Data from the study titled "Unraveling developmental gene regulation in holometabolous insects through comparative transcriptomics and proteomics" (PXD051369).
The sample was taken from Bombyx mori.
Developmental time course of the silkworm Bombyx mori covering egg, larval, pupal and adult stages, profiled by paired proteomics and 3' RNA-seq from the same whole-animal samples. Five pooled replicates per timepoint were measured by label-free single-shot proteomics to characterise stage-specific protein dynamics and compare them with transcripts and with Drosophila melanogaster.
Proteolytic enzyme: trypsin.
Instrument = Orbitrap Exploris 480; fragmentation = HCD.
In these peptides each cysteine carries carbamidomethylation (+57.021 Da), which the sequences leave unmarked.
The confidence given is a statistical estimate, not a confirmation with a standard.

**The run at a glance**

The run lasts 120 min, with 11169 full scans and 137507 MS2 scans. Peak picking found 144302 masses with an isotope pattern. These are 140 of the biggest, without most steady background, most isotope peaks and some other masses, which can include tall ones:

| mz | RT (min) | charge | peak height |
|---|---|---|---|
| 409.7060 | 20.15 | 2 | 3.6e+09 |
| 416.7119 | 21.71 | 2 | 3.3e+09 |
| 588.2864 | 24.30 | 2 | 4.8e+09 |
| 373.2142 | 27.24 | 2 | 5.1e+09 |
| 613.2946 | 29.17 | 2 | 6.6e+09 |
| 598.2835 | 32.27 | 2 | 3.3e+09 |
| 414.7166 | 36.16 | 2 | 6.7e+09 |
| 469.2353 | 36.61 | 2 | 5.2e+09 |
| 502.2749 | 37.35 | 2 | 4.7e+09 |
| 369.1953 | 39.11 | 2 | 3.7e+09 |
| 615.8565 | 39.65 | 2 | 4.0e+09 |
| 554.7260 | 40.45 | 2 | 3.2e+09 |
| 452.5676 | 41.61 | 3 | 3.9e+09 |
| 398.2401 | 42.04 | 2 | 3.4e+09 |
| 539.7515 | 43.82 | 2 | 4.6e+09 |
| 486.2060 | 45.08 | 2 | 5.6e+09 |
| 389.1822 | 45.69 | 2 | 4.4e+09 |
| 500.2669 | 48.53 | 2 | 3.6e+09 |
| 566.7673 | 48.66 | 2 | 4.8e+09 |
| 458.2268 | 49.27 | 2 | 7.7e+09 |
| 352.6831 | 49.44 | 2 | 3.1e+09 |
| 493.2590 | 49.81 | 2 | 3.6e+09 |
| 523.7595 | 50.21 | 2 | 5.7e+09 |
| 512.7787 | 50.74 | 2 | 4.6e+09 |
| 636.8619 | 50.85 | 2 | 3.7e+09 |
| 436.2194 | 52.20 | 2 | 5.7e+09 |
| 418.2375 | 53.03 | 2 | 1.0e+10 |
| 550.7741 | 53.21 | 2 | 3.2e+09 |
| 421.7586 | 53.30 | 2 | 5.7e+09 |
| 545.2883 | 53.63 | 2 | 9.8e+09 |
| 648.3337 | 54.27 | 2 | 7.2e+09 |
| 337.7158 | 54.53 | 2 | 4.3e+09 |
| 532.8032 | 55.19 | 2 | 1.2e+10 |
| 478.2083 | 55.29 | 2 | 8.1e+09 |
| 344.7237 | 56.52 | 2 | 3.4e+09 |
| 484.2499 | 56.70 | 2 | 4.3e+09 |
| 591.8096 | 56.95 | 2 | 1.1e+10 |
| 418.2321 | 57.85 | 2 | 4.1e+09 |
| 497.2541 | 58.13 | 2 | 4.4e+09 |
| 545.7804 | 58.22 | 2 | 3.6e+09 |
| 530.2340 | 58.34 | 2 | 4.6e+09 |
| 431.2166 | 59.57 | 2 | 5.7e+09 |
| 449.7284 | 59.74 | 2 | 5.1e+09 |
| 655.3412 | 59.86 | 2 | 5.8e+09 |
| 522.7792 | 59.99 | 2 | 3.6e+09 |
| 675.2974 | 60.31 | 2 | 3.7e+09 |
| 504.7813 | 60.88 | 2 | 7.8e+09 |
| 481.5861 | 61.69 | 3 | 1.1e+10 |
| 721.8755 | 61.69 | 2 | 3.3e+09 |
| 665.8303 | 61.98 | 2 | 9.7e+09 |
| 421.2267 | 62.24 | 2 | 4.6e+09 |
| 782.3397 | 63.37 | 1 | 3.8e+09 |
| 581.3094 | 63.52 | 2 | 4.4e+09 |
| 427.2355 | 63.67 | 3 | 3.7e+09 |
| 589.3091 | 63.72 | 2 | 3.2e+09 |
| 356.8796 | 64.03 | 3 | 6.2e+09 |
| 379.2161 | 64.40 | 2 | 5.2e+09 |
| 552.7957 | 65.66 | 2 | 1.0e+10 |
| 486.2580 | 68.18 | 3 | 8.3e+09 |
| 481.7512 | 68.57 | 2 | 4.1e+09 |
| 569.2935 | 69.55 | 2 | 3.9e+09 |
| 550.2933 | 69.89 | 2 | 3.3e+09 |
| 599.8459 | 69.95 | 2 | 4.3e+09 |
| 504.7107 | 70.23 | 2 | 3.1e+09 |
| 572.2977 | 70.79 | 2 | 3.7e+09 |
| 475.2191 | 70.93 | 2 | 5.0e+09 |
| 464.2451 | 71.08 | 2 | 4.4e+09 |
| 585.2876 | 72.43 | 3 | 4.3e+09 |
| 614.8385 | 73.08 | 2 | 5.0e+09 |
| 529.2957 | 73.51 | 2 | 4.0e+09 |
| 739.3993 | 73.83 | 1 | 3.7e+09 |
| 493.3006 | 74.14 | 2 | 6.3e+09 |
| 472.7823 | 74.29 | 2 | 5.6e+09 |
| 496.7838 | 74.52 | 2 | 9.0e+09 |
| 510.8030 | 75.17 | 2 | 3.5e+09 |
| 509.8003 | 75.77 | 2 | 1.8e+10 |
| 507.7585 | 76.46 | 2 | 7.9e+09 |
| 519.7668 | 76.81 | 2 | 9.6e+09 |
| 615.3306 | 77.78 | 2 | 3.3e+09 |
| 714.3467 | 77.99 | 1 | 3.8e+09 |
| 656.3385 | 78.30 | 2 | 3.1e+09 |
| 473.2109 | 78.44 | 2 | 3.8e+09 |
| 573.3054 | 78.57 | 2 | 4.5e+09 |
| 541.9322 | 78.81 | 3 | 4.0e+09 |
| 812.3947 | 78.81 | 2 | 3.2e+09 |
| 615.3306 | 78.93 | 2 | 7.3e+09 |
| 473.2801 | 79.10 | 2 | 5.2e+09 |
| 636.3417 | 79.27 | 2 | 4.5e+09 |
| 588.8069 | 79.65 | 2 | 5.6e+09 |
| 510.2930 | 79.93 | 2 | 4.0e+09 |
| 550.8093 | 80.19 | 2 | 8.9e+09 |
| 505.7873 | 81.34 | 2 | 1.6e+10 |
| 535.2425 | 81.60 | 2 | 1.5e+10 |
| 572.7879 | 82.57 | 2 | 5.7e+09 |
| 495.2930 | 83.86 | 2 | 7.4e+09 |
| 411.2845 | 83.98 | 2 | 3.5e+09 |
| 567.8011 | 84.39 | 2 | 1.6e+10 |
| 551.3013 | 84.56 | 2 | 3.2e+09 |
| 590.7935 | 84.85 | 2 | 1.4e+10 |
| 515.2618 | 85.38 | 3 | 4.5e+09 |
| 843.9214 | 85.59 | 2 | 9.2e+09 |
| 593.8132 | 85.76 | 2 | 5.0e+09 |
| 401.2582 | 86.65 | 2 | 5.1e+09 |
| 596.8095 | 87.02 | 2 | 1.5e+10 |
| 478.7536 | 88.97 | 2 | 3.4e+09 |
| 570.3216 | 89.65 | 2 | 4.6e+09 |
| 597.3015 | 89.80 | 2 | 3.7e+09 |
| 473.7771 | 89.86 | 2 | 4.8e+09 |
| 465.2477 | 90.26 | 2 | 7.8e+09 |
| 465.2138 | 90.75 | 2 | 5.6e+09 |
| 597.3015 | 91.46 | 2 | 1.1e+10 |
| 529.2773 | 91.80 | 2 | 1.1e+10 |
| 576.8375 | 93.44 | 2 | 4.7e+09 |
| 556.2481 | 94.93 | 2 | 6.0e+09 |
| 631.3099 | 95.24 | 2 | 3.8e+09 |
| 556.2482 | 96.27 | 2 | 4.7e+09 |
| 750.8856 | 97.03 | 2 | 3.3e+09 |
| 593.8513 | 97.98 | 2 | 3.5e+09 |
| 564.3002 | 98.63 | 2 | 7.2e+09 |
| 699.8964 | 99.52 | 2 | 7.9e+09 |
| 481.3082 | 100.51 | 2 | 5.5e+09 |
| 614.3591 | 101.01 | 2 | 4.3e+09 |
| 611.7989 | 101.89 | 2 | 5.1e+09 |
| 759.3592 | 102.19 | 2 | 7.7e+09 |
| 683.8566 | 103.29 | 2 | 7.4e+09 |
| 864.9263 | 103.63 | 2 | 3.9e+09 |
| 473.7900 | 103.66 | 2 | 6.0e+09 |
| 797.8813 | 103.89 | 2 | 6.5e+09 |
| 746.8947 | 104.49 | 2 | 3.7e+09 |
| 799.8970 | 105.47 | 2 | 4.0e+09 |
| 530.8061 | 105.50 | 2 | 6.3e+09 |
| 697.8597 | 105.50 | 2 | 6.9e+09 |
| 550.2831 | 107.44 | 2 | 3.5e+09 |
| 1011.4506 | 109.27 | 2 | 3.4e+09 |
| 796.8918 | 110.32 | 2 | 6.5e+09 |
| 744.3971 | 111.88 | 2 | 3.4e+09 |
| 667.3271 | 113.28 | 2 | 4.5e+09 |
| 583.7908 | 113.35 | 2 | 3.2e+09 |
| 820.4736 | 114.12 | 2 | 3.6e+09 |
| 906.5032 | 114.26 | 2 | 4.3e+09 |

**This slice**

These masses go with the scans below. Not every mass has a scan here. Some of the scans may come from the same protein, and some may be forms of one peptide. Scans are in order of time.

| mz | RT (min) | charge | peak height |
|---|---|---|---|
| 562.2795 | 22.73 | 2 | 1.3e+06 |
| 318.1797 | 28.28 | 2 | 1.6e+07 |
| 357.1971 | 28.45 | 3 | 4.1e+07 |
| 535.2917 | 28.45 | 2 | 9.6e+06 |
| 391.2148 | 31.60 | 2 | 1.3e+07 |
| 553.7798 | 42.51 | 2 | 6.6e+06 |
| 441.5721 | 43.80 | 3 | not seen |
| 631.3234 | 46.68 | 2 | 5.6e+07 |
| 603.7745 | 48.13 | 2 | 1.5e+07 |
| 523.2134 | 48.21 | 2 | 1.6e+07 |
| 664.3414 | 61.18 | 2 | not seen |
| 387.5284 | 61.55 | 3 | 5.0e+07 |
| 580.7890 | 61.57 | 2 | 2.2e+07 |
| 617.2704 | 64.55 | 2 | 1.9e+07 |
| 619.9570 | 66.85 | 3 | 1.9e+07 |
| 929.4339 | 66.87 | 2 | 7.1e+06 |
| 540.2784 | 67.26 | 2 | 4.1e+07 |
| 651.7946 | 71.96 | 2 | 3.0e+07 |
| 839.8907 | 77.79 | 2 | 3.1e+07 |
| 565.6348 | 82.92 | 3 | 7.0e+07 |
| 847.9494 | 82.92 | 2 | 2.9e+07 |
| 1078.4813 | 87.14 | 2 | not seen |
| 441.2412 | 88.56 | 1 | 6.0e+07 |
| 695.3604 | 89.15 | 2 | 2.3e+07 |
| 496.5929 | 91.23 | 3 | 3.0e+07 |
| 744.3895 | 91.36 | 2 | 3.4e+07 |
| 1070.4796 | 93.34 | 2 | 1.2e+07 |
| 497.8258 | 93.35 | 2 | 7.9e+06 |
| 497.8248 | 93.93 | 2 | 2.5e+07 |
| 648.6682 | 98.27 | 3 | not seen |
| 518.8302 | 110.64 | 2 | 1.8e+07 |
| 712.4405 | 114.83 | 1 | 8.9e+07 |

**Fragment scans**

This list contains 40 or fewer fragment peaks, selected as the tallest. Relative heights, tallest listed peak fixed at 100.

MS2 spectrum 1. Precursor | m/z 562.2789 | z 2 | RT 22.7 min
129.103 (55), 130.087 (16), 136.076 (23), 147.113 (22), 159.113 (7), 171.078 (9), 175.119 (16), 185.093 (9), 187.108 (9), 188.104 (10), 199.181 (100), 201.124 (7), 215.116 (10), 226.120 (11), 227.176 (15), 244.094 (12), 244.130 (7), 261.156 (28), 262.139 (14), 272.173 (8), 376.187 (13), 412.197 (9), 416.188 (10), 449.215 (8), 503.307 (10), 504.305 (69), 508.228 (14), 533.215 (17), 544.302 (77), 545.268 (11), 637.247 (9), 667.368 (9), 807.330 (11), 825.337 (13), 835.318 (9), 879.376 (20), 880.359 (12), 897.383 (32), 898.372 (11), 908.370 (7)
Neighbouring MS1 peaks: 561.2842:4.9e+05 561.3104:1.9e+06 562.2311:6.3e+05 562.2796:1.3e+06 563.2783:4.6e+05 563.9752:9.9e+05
Fragment annotation: no assignments
Peptide: no confident match

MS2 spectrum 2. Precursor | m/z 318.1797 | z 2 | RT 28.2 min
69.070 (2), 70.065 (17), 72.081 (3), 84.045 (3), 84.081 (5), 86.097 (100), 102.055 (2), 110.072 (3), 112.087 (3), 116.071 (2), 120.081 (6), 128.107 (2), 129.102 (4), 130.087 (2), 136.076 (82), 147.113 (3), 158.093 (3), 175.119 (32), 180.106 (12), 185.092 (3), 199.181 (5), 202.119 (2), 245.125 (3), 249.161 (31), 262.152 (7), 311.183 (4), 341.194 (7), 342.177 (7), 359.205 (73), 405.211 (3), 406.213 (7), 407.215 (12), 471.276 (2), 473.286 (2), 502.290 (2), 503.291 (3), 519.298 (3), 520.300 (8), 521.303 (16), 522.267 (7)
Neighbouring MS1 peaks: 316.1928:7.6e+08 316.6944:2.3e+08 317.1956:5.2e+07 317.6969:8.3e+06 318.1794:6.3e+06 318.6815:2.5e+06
Fragment annotation: no assignments
Peptide: not identified

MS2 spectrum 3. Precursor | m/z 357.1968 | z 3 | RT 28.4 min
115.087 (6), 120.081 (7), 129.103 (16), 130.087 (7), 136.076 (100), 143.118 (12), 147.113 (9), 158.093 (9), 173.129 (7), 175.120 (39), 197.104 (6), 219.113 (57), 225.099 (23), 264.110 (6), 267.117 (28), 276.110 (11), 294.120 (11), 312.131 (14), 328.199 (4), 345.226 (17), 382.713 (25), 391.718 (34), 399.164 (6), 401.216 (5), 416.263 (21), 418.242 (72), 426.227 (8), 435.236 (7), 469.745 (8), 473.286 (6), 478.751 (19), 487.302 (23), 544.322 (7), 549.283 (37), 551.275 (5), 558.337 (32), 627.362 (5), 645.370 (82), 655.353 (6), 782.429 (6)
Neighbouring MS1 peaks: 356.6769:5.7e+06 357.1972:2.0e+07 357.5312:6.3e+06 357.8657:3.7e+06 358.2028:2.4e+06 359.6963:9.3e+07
Fragment annotation:
175.120 → y1
345.226 → y3
416.263 → y4
487.302 → y5
558.337 → y6
645.370 → y7
782.429 → y8
391.718 → y8 2+
435.236 → y9 2+
478.751 → y10 2+
158.093 → y1-NH3
328.199 → y3-NH3
627.362 → y7-H2O
382.713 → y8-H2O 2+
426.227 → y9-H2O 2+
469.745 → y10-H2O 2+
173.129 → a2
197.104 → SH-CO internal
225.099 → SH internal
294.120 → SSH-H2O internal
312.131 → SSH internal
399.164 → SSHS internal
Peptide: LSSHSAAAGLR
Confidence: confident
Could also be: none in contention

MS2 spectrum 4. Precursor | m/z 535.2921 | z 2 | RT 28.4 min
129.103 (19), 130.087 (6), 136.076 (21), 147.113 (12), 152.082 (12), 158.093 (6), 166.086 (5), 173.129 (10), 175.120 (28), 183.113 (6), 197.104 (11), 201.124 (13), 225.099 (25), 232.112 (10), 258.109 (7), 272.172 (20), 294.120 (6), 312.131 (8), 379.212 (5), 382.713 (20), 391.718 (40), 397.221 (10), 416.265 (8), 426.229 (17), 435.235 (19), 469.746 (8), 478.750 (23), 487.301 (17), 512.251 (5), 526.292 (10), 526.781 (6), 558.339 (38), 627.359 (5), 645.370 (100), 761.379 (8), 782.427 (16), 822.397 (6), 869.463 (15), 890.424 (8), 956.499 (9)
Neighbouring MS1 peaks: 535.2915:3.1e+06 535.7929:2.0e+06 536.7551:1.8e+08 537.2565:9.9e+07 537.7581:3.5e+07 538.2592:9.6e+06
The same neutral mass as scan 3, at another charge and at about the same time. Shared peaks include that scan's y4, y5, y6, y7, y8, y8 2+, y9 2+ and y10 2+.
Fragment annotation:
175.120 → y1
416.265 → y4
487.301 → y5
558.339 → y6
645.370 → y7
782.427 → y8
391.718 → y8 2+
869.463 → y9
435.235 → y9 2+
956.499 → y10
478.750 → y10 2+
201.124 → b2
512.251 → b5
158.093 → y1-NH3
627.359 → y7-H2O
382.713 → y8-H2O 2+
426.229 → y9-H2O 2+
469.746 → y10-H2O 2+
183.113 → b2-H2O
173.129 → a2
526.292 → parent-H2O 2+
526.781 → parent-NH3 2+
197.104 → SH-CO internal
225.099 → SH internal
294.120 → SSH-H2O internal
312.131 → SSH internal
Peptide: LSSHSAAAGLR
Confidence: confident
Could also be: none in contention

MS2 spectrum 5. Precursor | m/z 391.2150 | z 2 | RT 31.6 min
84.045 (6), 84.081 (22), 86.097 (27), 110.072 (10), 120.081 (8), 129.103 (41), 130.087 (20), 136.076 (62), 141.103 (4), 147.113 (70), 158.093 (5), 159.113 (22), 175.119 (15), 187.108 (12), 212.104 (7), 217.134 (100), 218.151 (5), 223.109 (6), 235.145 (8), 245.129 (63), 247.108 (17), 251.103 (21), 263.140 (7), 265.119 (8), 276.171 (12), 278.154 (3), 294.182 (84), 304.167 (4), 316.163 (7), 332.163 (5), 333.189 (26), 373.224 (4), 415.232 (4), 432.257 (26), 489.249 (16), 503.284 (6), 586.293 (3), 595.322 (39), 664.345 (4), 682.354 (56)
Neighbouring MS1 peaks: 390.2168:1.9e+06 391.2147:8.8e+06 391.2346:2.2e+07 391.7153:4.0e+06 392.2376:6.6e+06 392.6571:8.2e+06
Fragment annotation:
175.119 → y1
333.189 → y3
432.257 → y4
595.322 → y5
682.354 → y6
187.108 → b2
158.093 → y1-NH3
316.163 → y3-NH3
415.232 → y4-NH3
664.345 → y6-H2O
332.163 → b3-H2O
159.113 → a2
136.076 → Y immonium
Peptide: VSYVGTR
Confidence: confident
Could also be: none in contention

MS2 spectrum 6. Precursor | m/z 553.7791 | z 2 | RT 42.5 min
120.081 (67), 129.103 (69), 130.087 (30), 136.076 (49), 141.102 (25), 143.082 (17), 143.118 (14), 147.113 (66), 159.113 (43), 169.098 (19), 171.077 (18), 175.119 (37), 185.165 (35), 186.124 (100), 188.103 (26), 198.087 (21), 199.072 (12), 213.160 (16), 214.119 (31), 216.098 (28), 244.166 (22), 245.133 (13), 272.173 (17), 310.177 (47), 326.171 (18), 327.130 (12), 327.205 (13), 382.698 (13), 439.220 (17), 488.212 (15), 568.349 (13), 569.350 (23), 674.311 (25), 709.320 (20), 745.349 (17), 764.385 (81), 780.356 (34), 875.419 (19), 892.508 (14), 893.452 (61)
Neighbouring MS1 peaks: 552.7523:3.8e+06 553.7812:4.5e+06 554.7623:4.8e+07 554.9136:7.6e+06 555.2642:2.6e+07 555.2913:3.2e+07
Fragment annotation:
147.113 → y1
709.320 → y6
780.356 → y7
893.452 → y8
214.119 → b2
327.205 → b3
129.103 → y1-H2O
130.087 → y1-NH3
310.177 → b3-NH3
186.124 → a2
Peptide: NVLATCSVDK
Confidence: probable
Could also be: none in contention

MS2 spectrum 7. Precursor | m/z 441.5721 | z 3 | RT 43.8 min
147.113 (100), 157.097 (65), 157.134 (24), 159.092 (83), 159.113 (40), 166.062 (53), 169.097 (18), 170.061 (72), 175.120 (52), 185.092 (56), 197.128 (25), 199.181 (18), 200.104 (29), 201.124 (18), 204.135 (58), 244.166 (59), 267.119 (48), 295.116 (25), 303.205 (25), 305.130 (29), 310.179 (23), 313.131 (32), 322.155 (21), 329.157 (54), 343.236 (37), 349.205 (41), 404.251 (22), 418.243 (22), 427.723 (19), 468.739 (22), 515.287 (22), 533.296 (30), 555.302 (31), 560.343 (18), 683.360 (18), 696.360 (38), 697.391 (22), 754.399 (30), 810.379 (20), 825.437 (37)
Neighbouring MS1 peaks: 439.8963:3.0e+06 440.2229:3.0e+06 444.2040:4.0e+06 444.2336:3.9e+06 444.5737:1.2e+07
Fragment annotation: no assignments
Peptide: unassigned

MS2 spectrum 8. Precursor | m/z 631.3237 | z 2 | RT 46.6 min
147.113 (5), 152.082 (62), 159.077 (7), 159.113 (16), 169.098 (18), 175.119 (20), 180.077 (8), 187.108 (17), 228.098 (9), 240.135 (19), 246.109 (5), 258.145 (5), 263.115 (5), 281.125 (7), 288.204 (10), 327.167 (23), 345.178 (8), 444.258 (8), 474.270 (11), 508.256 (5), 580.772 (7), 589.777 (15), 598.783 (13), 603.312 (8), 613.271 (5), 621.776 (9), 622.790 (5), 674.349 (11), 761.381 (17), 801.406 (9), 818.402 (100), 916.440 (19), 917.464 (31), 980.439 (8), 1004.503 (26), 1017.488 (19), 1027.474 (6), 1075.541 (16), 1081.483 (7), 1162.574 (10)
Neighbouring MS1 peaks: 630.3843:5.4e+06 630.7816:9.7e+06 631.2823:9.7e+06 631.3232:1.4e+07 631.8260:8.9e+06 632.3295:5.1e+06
Fragment annotation:
175.119 → y1
288.204 → y2
474.270 → y4
603.312 → y5
674.349 → y6
761.381 → y7
818.402 → y8
917.464 → y9
1004.503 → y10
1075.541 → y11
1162.574 → y12
187.108 → b2
258.145 → b3
345.178 → b4
169.098 → b2-H2O
240.135 → b3-H2O
327.167 → b4-H2O
159.113 → a2
159.077 → SA internal
228.098 → SAS-H2O internal
246.109 → SAS internal
Peptide: VSASVGSAEGEIR
Confidence: confident
Could also be: none in contention

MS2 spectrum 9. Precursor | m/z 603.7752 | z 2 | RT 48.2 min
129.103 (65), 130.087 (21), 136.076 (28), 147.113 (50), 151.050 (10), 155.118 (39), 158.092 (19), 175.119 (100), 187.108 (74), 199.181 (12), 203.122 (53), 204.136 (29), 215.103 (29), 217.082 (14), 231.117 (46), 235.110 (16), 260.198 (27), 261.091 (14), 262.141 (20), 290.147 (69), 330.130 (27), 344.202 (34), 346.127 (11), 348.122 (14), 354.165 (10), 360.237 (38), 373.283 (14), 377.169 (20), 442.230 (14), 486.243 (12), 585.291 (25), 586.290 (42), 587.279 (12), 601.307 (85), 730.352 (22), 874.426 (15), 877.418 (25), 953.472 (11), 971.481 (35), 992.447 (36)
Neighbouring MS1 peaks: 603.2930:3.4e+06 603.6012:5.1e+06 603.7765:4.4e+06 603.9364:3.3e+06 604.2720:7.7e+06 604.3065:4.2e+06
Fragment annotation:
175.119 → y1
601.307 → y5
730.352 → y6
877.418 → y7
992.447 → y8
215.103 → b2
330.130 → b3
158.092 → y1-NH3
486.243 → y4-H2O
187.108 → a2
Peptide: DVDFEPNSQR
Confidence: confident
Could also be: none in contention

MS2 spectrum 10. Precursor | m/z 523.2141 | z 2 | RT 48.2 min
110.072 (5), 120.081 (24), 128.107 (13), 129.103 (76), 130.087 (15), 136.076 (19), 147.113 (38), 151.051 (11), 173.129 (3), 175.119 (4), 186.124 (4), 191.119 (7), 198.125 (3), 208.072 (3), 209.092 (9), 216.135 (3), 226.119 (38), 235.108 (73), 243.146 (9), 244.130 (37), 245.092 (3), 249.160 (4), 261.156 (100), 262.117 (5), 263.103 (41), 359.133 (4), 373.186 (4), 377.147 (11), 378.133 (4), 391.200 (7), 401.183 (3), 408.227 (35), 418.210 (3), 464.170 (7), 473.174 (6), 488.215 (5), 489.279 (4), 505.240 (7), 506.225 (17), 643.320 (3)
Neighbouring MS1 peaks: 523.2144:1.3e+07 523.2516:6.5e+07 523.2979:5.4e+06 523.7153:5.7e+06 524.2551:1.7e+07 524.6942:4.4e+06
Fragment annotation: no assignments
Peptide: not identified

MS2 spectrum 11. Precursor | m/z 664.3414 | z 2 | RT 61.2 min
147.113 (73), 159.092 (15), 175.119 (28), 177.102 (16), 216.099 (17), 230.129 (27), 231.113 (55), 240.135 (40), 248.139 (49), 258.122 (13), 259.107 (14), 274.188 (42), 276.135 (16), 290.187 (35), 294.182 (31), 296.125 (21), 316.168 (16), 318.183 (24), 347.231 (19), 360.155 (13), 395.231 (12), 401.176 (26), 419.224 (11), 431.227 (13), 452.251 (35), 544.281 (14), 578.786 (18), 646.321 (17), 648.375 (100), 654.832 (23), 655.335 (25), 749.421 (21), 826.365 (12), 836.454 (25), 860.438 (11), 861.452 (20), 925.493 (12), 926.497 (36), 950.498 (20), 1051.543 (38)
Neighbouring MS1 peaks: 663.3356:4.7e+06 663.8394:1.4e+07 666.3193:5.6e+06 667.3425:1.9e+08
Fragment annotation:
147.113 → y1
294.182 → y2
395.231 → y3
452.251 → y4
648.375 → y6
749.421 → y7
836.454 → y8
950.498 → y9
1051.543 → y10
276.135 → b2
258.122 → b2-H2O
259.107 → b2-NH3
360.155 → b3-NH3
248.139 → a2
654.832 → parent-H2O 2+
216.099 → TN internal
655.335 → parent-H2O 2+ 13C
Peptide: QFTNSTPVGTFK at M+1
Confidence: confident
Could also be: none in contention

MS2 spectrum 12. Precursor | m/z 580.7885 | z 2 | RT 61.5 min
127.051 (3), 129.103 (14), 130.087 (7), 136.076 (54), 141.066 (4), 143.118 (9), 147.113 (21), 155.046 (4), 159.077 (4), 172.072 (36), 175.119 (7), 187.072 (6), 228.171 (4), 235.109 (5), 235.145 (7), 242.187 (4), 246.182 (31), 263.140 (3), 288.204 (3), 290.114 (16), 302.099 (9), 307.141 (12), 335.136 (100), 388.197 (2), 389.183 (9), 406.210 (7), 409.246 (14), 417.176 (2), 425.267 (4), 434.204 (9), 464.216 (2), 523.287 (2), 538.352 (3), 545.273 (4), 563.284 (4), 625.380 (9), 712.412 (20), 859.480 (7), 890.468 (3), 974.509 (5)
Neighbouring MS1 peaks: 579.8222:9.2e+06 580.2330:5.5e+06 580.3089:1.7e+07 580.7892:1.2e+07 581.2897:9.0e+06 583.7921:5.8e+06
Fragment annotation:
175.119 → y1
288.204 → y2
425.267 → y3
538.352 → y4
625.380 → y5
712.412 → y6
859.480 → y7
974.509 → y8
545.273 → y9 2+
187.072 → b2
302.099 → b3
159.077 → a2
Peptide: ADDFSSLHLR
Confidence: confident
Could also be: none in contention

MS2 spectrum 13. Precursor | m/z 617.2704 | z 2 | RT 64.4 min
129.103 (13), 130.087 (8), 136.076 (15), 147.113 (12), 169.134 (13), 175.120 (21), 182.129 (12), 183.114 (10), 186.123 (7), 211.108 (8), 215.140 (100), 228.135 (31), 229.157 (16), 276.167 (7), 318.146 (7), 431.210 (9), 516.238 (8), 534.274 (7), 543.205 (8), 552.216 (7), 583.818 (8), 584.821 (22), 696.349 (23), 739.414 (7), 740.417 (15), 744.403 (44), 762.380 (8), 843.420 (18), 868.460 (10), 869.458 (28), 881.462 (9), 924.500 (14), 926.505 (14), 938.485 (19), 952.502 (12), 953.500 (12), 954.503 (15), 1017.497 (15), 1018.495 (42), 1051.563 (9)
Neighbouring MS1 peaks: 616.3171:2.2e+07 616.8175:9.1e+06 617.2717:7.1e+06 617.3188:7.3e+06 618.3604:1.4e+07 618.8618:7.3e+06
Fragment annotation: no assignments
Peptide: no confident match

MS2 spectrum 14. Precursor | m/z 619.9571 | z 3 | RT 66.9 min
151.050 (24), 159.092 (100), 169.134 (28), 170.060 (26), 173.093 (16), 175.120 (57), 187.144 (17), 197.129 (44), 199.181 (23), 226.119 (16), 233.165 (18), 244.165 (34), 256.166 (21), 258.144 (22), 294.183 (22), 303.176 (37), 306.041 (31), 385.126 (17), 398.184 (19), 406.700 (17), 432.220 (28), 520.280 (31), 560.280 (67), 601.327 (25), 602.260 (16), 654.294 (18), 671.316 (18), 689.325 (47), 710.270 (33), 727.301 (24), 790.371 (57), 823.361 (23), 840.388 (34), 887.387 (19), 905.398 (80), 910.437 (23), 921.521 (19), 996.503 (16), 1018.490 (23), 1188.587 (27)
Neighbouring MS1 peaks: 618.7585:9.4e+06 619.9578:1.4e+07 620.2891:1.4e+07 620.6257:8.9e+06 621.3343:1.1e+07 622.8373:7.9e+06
Fragment annotation:
175.120 → y1
303.176 → y2
432.220 → y3
560.280 → y4
689.325 → y5
790.371 → y6
905.398 → y7
1018.490 → y8
1188.587 → y10
727.301 → b6
840.388 → b7
671.316 → y5-H2O
887.387 → y7-H2O
159.092 → W immonium
Peptide: WSCHVGLLDTEQEQR
Confidence: confident
Could also be: none in contention

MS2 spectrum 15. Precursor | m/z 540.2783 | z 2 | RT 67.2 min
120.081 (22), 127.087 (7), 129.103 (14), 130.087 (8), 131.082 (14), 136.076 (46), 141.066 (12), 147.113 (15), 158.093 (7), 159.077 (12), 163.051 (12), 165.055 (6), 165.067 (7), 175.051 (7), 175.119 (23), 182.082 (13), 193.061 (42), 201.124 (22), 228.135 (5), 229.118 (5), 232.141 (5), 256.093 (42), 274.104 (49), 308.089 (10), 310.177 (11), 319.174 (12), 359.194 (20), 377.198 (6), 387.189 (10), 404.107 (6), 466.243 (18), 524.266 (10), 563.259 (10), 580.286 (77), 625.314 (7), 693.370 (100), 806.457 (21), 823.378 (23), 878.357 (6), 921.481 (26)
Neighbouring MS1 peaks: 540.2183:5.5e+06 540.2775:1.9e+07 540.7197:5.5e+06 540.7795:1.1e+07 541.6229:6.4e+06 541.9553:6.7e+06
Fragment annotation:
175.119 → y1
232.141 → y2
319.174 → y3
466.243 → y4
580.286 → y5
693.370 → y6
806.457 → y7
921.481 → y8
159.077 → b2
274.104 → b3
387.189 → b4
158.093 → y1-NH3
563.259 → y5-NH3
141.066 → b2-H2O
256.093 → b3-H2O
131.082 → a2
359.194 → a4
201.124 → DI-CO internal
228.135 → IN internal
229.118 → DI internal
120.081 → F immonium
Peptide: ASDIINFSGR
Confidence: confident
Could also be: none in contention

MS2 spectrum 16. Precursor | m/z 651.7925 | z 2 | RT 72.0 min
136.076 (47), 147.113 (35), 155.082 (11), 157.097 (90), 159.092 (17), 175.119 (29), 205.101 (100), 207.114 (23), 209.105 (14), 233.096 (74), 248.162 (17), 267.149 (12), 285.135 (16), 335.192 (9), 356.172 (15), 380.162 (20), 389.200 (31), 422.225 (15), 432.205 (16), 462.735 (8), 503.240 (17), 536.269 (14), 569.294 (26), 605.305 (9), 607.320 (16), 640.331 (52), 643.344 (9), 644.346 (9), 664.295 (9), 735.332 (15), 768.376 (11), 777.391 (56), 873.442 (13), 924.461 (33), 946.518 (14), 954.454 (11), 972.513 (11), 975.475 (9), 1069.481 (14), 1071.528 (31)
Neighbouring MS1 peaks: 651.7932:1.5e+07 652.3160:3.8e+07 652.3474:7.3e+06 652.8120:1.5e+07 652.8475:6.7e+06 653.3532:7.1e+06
Fragment annotation: no assignments
Peptide: no peptide assigned

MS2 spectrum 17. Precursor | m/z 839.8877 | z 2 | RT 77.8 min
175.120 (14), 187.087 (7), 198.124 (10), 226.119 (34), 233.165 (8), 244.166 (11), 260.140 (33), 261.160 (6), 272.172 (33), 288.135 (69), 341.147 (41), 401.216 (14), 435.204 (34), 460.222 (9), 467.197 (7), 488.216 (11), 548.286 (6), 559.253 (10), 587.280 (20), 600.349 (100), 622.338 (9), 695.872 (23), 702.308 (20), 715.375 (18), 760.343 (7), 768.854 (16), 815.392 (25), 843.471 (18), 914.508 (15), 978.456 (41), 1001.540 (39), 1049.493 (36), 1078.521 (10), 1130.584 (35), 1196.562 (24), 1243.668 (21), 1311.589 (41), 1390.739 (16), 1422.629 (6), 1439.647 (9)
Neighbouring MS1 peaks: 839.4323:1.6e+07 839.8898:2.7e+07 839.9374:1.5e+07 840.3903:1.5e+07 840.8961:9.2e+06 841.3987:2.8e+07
Fragment annotation:
175.120 → y1
272.172 → y2
401.216 → y3
587.280 → y5
702.308 → y6
815.392 → y7
978.456 → y8
1049.493 → y9
1196.562 → y10
1311.589 → y11
1439.647 → y12
768.854 → y13 2+
1422.629 → y12-NH3
760.343 → y13-NH3 2+
341.147 → PQD internal
488.216 → PQDF internal
559.253 → PQDFA internal
Peptide: AAPQDFAYIDADEPR
Confidence: confident
Could also be: none in contention
Likely co-fragmented peptide: TWFLESAKDPSAVAR, charge 2, m/z 839.43; its peaks: b2 288.135, b3 435.204, b4 548.286, y6 600.349, y7 715.375, y8 843.471, y9 914.508, y10 1001.540, b9 1078.521, y11 1130.584, y12 1243.668, y13 1390.739

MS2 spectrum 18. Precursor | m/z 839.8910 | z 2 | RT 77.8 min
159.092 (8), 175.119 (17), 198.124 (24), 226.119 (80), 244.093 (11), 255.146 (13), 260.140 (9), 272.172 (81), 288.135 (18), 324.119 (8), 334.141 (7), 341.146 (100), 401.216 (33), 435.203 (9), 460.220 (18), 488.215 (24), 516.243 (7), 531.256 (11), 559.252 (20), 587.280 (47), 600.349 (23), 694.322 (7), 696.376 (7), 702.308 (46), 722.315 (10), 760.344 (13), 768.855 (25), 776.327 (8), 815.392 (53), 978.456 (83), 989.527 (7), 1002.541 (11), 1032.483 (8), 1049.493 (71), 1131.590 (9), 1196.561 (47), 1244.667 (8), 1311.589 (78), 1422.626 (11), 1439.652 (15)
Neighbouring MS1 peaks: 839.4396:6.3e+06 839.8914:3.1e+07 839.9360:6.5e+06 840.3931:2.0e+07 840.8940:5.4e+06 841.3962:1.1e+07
The same precursor as scan 17 and at about the same time. Shared peaks include scan 17's y6, y7, y8, y9, y10, y11, y12 and y13 2+.
Fragment annotation:
175.119 → y1
272.172 → y2
401.216 → y3
516.243 → y4
587.280 → y5
702.308 → y6
815.392 → y7
978.456 → y8
1049.493 → y9
1196.561 → y10
1311.589 → y11
1439.652 → y12
768.855 → y13 2+
255.146 → y2-NH3
1422.626 → y12-NH3
760.344 → y13-NH3 2+
198.124 → PQ-CO internal
226.119 → PQ internal
244.093 → QD internal
334.141 → DFA internal
341.146 → PQD internal
488.215 → PQDF internal
559.252 → PQDFA internal
722.315 → PQDFAY internal
Peptide: AAPQDFAYIDADEPR
Confidence: confident
Could also be: none in contention

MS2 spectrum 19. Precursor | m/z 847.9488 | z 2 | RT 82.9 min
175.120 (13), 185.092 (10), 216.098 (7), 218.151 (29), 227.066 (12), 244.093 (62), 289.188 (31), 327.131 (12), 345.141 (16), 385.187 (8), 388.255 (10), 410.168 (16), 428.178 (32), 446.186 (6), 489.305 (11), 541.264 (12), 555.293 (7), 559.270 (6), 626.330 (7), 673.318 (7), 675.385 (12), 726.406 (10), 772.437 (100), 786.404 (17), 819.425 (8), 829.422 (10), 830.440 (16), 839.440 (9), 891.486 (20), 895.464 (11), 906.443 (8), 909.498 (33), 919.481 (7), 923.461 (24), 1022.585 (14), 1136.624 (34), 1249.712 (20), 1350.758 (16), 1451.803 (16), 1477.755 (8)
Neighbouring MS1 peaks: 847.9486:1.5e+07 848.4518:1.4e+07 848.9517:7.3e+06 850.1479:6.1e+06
Fragment annotation:
218.151 → y2
289.188 → y3
388.255 → y4
489.305 → y5
675.385 → y6
772.437 → y7
909.498 → y8
1022.585 → y9
1136.624 → y10
1249.712 → y11
1350.758 → y12
1451.803 → y13
726.406 → y13 2+
244.093 → b2
345.141 → b3
446.186 → b4
559.270 → b5
673.318 → b6
786.404 → b7
923.461 → b8
1477.755 → b13
891.486 → y8-H2O
227.066 → b2-NH3
327.131 → b3-H2O
428.178 → b4-H2O
541.264 → b5-H2O
906.443 → b8-NH3
216.098 → a2
895.464 → a8
839.440 → parent-NH3 2+
385.187 → PWT internal
555.293 → PWTVA internal
626.330 → PWTVAA internal
Peptide: DQTTLNLHPWTVAAK
Confidence: confident
Could also be: none in contention

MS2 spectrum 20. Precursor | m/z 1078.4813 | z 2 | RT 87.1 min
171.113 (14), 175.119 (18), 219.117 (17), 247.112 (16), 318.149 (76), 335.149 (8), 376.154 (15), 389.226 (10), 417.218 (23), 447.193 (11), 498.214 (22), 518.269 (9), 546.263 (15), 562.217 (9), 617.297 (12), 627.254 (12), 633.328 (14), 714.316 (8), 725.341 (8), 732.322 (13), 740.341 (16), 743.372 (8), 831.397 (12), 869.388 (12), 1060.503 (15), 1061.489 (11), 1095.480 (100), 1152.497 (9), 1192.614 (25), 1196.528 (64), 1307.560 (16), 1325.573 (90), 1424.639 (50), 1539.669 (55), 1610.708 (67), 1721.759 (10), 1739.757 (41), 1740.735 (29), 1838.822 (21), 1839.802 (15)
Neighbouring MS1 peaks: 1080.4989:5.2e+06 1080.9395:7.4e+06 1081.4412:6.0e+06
Fragment annotation:
175.119 → y1
335.149 → y2
498.214 → y3
627.254 → y4
740.341 → y5
869.388 → y6
1095.480 → y8
1196.528 → y9
1325.573 → y10
1424.639 → y11
1539.669 → y12
1610.708 → y13
1739.757 → y14
1838.822 → y15
171.113 → b2
318.149 → b3
417.218 → b4
546.263 → b5
617.297 → b6
732.322 → b7
831.397 → b8
1061.489 → b10
1307.560 → y10-H2O
714.316 → b7-H2O
518.269 → a5
219.117 → M[Oxidation]V-CO internal
247.112 → M[Oxidation]V internal
376.154 → M[Oxidation]VE internal
447.193 → M[Oxidation]VEA internal
Peptide: GLM[Oxidation]VEADVETPEELEYCR
Confidence: confident
Could also be: none in contention

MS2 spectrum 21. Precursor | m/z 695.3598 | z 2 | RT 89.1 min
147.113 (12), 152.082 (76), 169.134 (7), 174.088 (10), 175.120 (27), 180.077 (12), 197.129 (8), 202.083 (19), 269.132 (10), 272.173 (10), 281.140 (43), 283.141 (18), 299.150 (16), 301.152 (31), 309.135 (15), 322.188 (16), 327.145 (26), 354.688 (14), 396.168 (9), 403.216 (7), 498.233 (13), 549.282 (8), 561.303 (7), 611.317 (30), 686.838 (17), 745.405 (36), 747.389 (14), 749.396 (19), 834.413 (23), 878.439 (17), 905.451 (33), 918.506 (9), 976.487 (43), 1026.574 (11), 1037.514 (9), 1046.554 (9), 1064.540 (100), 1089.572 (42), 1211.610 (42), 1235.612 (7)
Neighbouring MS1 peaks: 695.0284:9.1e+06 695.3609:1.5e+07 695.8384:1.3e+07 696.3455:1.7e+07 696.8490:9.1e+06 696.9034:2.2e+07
Fragment annotation:
175.120 → y1
561.303 → y5
834.413 → y7
905.451 → y8
976.487 → y9
1089.572 → y10
202.083 → b2
301.152 → b3
283.141 → b3-H2O
174.088 → a2
Peptide: NSVLAASWSELGR
Confidence: confident
Could also be: none in contention
Likely co-fragmented peptide: ERPDLPPIQYEPVLCTR, charge 3, m/z 695.03; its peaks: b4 498.233, y4 549.282, b5 611.317, y6 745.405, b8 918.506, y8 1037.514

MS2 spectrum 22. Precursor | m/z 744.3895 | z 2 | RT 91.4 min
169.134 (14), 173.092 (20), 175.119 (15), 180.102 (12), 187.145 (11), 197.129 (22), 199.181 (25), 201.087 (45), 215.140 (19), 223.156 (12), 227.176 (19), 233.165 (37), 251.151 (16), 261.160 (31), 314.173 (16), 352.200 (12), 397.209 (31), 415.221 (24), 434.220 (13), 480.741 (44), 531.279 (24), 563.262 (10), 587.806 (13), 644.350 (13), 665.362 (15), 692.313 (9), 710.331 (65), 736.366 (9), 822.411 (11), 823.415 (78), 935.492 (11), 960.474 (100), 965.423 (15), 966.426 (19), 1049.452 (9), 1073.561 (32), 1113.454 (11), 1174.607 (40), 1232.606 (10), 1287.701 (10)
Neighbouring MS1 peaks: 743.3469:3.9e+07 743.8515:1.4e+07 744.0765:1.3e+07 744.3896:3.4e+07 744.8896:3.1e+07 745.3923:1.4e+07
Fragment annotation:
175.119 → y1
434.220 → y3
563.262 → y4
710.331 → y5
823.415 → y6
960.474 → y7
480.741 → y7 2+
1073.561 → y8
1174.607 → y9
587.806 → y9 2+
1287.701 → y10
644.350 → y10 2+
201.087 → b2
314.173 → b3
415.221 → b4
665.362 → b6
397.209 → b4-H2O
173.092 → a2
187.145 → IT-CO internal
197.129 → IT-H2O internal
215.140 → IT internal
223.156 → LH-CO internal
233.165 → IF-CO internal
251.151 → LH internal
261.160 → IF internal
352.200 → TLH internal
Peptide: AEITLHIFEQMR
Confidence: confident
Could also be: none in contention

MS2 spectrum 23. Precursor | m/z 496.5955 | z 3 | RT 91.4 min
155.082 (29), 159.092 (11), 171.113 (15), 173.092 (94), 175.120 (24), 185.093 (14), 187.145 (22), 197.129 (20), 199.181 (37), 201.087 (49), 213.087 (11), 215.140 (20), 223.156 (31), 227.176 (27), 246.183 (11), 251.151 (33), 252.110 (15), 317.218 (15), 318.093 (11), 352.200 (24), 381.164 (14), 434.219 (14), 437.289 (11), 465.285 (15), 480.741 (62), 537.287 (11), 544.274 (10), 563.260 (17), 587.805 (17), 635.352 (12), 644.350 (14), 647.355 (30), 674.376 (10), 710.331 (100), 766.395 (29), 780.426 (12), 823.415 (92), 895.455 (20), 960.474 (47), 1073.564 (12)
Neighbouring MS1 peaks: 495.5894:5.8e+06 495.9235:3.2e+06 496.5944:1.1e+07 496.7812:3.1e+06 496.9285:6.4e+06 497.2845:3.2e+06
The same neutral mass as scan 22, at another charge and at about the same time. Recurring here: that scan's y4, y5, y6, y7, y7 2+, y8, y9 2+ and y10 2+.
Fragment annotation:
175.120 → y1
434.219 → y3
563.260 → y4
710.331 → y5
823.415 → y6
960.474 → y7
480.741 → y7 2+
1073.564 → y8
537.287 → y8 2+
587.805 → y9 2+
644.350 → y10 2+
201.087 → b2
647.355 → b6-H2O
173.092 → a2
187.145 → IT-CO internal
197.129 → IT-H2O internal
215.140 → IT internal
223.156 → LH-CO internal
251.151 → LH internal
352.200 → TLH internal
465.285 → ITLH internal
Peptide: AEITLHIFEQMR
Confidence: confident
Could also be: none in contention

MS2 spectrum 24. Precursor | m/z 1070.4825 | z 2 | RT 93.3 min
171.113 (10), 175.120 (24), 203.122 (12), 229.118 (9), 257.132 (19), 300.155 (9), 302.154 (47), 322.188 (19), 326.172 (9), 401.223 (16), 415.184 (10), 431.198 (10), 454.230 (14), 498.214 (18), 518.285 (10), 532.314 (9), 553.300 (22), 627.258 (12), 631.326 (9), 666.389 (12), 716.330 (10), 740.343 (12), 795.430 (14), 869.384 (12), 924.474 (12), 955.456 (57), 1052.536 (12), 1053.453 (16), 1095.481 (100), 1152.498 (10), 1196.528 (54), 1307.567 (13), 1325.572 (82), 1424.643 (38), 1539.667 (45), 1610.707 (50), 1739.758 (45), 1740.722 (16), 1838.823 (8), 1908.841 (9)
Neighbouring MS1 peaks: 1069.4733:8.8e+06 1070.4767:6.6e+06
Against scan 20, this peptide measures about 16.00 Da lighter. Recurring here: that scan's y8, y9, y10, y11, y12, y13, y14 and y15. Moved by the same mass: scan 20's b3 to 302.154, b4 to 401.223, b7 to 716.330.
Fragment annotation:
175.120 → y1
498.214 → y3
627.258 → y4
740.343 → y5
869.384 → y6
1095.481 → y8
1196.528 → y9
1325.572 → y10
1424.643 → y11
1539.667 → y12
1610.707 → y13
1739.758 → y14
1838.823 → y15
171.113 → b2
302.154 → b3
401.223 → b4
716.330 → b7
1307.567 → y10-H2O
229.118 → VE internal
300.155 → VEA internal
415.184 → VEAD internal
431.198 → MVEA internal
Peptide: GLMVEADVETPEELEYCR
Confidence: confident
Could also be: none in contention

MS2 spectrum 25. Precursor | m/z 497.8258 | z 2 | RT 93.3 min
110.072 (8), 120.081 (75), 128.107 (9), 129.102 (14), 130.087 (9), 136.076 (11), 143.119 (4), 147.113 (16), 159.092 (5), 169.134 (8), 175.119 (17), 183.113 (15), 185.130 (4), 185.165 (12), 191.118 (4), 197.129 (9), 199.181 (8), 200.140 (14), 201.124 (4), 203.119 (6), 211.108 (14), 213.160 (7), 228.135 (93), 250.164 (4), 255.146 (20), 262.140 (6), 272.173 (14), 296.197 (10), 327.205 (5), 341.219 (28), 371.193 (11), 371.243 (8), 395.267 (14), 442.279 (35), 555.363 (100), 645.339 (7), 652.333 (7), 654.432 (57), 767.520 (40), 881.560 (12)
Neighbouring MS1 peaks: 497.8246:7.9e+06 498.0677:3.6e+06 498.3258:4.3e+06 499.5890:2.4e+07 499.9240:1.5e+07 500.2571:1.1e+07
Fragment annotation:
175.119 → y1
272.173 → y2
371.243 → y3
442.279 → y4
555.363 → y5
654.432 → y6
767.520 → y7
881.560 → y8
228.135 → b2
341.219 → b3
255.146 → y2-NH3
211.108 → b2-NH3
200.140 → a2
169.134 → VP-CO internal
185.130 → LA internal
185.165 → LV-CO internal
197.129 → VP internal
213.160 → LV internal
327.205 → NLV internal
Peptide: LNLVLAVPR
Confidence: confident
Could also be: none in contention

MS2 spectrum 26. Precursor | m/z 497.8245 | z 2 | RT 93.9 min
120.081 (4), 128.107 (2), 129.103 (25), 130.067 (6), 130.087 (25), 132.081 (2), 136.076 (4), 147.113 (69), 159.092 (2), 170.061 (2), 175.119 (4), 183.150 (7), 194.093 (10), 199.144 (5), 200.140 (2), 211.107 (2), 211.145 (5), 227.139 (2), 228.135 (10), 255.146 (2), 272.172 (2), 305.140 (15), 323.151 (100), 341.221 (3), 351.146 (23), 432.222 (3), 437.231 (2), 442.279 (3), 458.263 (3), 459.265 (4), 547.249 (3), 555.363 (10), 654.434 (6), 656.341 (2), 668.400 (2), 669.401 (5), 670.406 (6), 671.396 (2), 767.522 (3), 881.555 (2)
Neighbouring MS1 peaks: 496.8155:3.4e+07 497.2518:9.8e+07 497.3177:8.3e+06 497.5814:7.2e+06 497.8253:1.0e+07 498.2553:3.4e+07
Same precursor as scan 25. Recurring here: scan 25's b3, y1, y2, y4, y5, y6, y7 and y8.
Fragment annotation:
175.119 → y1
272.172 → y2
442.279 → y4
555.363 → y5
654.434 → y6
767.522 → y7
881.555 → y8
228.135 → b2
341.221 → b3
255.146 → y2-NH3
211.107 → b2-NH3
200.140 → a2
Peptide: LNLVLAVPR
Confidence: probable
Could also be: none in contention

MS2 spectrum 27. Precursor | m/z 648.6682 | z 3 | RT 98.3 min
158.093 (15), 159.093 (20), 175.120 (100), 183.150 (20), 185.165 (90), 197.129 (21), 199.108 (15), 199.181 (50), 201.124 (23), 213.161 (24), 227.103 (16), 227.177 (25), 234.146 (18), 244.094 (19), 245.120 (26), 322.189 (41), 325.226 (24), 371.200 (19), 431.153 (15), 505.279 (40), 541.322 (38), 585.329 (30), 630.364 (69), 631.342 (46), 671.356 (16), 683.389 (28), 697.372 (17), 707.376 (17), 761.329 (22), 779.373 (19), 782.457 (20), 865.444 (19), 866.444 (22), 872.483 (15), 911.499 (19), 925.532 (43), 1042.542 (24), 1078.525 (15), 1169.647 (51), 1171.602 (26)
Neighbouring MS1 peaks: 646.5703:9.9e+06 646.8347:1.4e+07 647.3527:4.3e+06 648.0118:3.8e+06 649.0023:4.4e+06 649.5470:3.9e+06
Fragment annotation:
234.146 → y2
683.389 → y6
782.457 → y7
911.499 → y8
1042.542 → y9
671.356 → y12 2+
213.161 → b2
185.165 → a2
Peptide: LVQDFGLEMEVAQHLSK
Confidence: probable
Could also be: none in contention

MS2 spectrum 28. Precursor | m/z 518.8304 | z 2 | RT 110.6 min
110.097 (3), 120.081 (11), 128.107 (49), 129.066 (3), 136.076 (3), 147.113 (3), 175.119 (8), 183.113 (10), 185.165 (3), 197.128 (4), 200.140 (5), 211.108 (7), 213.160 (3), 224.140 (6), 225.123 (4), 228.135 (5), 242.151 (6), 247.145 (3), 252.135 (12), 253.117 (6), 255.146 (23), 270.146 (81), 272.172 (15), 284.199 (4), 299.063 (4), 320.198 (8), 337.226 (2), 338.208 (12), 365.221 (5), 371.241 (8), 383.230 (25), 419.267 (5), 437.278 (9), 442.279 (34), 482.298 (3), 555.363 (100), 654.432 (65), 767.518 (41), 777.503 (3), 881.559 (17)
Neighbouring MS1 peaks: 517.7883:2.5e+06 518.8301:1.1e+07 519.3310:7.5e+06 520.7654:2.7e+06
Relative to scan 25, the neutral mass is about 42.01 Da heavier. The peaks in common include that scan's y1, y2, y3, y4, y5, y6, y7 and y8. Moved by the same mass: scan 25's b2 to 270.146, b3 to 383.230.
Fragment annotation:
175.119 → y1
272.172 → y2
371.241 → y3
442.279 → y4
555.363 → y5
654.432 → y6
767.518 → y7
881.559 → y8
270.146 → b2
383.230 → b3
482.298 → b4
255.146 → y2-NH3
252.135 → b2-H2O
253.117 → b2-NH3
365.221 → b3-H2O
128.107 → a1
242.151 → a2
185.165 → LV-CO internal
197.128 → VP internal
200.140 → NL-CO internal
213.160 → LV internal
228.135 → NL internal
284.199 → VLA internal
Peptide: [Acetyl]-LNLVLAVPR
Confidence: likely
Could also be: none in contention

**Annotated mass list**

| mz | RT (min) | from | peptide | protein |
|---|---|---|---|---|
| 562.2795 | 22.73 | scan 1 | unknown | - |
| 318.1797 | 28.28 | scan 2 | unknown | - |
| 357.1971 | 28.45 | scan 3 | LSSHSAAAGLR | Calcium-transporting ATPase (A0A8R2HQT9) |
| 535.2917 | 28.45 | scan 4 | LSSHSAAAGLR | Calcium-transporting ATPase (A0A8R2HQT9) |
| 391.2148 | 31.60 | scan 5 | VSYVGTR | Uncharacterized protein (A0A8R2R959) |
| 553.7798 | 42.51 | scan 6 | NVLATCSVDK | Glutamate-rich WD repeat-containing protein 1 (A0A8R2ASG4) |
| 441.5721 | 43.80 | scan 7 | unknown | - |
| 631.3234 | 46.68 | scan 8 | VSASVGSAEGEIR | Uncharacterized protein (A0A8R2R959) |
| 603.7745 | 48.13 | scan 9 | DVDFEPNSQR | Uncharacterized protein (A0A8R2R959) |
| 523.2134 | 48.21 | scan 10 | unknown | - |
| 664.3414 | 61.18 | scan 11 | QFTNSTPVGTFK at M+1 | Glutamate-rich WD repeat-containing protein 1 (A0A8R2ASG4) |
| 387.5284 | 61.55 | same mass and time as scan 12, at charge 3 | ADDFSSLHLR | Uncharacterized protein (A0A8R2R959) |
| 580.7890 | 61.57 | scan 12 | ADDFSSLHLR | Uncharacterized protein (A0A8R2R959) |
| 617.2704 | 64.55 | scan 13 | unknown | - |
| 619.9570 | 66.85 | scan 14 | WSCHVGLLDTEQEQR | Ig-like domain-containing protein (A0A8R2LWB6) |
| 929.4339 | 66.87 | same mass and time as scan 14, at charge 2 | WSCHVGLLDTEQEQR | Ig-like domain-containing protein (A0A8R2LWB6) |
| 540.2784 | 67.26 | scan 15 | ASDIINFSGR | Uncharacterized protein (A0A8R2R959) |
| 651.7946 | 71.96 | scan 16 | unknown | - |
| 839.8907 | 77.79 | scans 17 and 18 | AAPQDFAYIDADEPR | Calcium-transporting ATPase (A0A8R2HQT9) |
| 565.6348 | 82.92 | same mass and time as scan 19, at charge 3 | DQTTLNLHPWTVAAK | Ig-like domain-containing protein (A0A8R2LWB6) |
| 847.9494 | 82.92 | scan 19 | DQTTLNLHPWTVAAK | Ig-like domain-containing protein (A0A8R2LWB6) |
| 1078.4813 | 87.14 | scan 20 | GLM[Oxidation]VEADVETPEELEYCR | Ig-like domain-containing protein (A0A8R2LWB6) |
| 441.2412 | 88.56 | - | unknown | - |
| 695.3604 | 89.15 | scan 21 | NSVLAASWSELGR | Glutamate-rich WD repeat-containing protein 1 (A0A8R2ASG4) |
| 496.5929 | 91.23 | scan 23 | AEITLHIFEQMR | Ig-like domain-containing protein (A0A8R2LWB6) |
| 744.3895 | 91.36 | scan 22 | AEITLHIFEQMR | Ig-like domain-containing protein (A0A8R2LWB6) |
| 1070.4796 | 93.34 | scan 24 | GLMVEADVETPEELEYCR | Ig-like domain-containing protein (A0A8R2LWB6) |
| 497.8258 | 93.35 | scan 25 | LNLVLAVPR | Uncharacterized protein (A0A8R2R959) |
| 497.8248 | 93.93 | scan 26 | LNLVLAVPR | Uncharacterized protein (A0A8R2R959) |
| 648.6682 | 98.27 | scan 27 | LVQDFGLEMEVAQHLSK | Gpd |
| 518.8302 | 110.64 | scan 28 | [Acetyl]-LNLVLAVPR (uncertain) | Uncharacterized protein (A0A8R2R959), if the peptide is right |
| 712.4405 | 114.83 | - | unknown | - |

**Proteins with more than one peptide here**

- Scans 3, 4, 17 and 18: 2 peptides of Calcium-transporting ATPase (A0A8R2HQT9). These scans cover residues 1116-1126 and 1131-1145 of its 1151 residues.
- Scans 5, 8, 9, 12, 15, 25 and 26: 6 peptides of Uncharacterized protein (101738880, A0A8R2R959). These scans cover residues 20-29, 66-75, 81-90 and 92-120 of its 218 residues. Scan 28 may belong here too.
- Scans 6, 11 and 21: 3 peptides of Glutamate-rich WD repeat-containing protein 1 (101746075, A0A8R2ASG4). These scans cover residues 161-173, 275-284 and 339-350 of its 444 residues.
- Scans 14, 19, 20, 22, 23 and 24: 4 peptides of Ig-like domain-containing protein (A0A8R2LWB6). These scans cover residues 407-433, 442-459 and 494-508 of its 590 residues.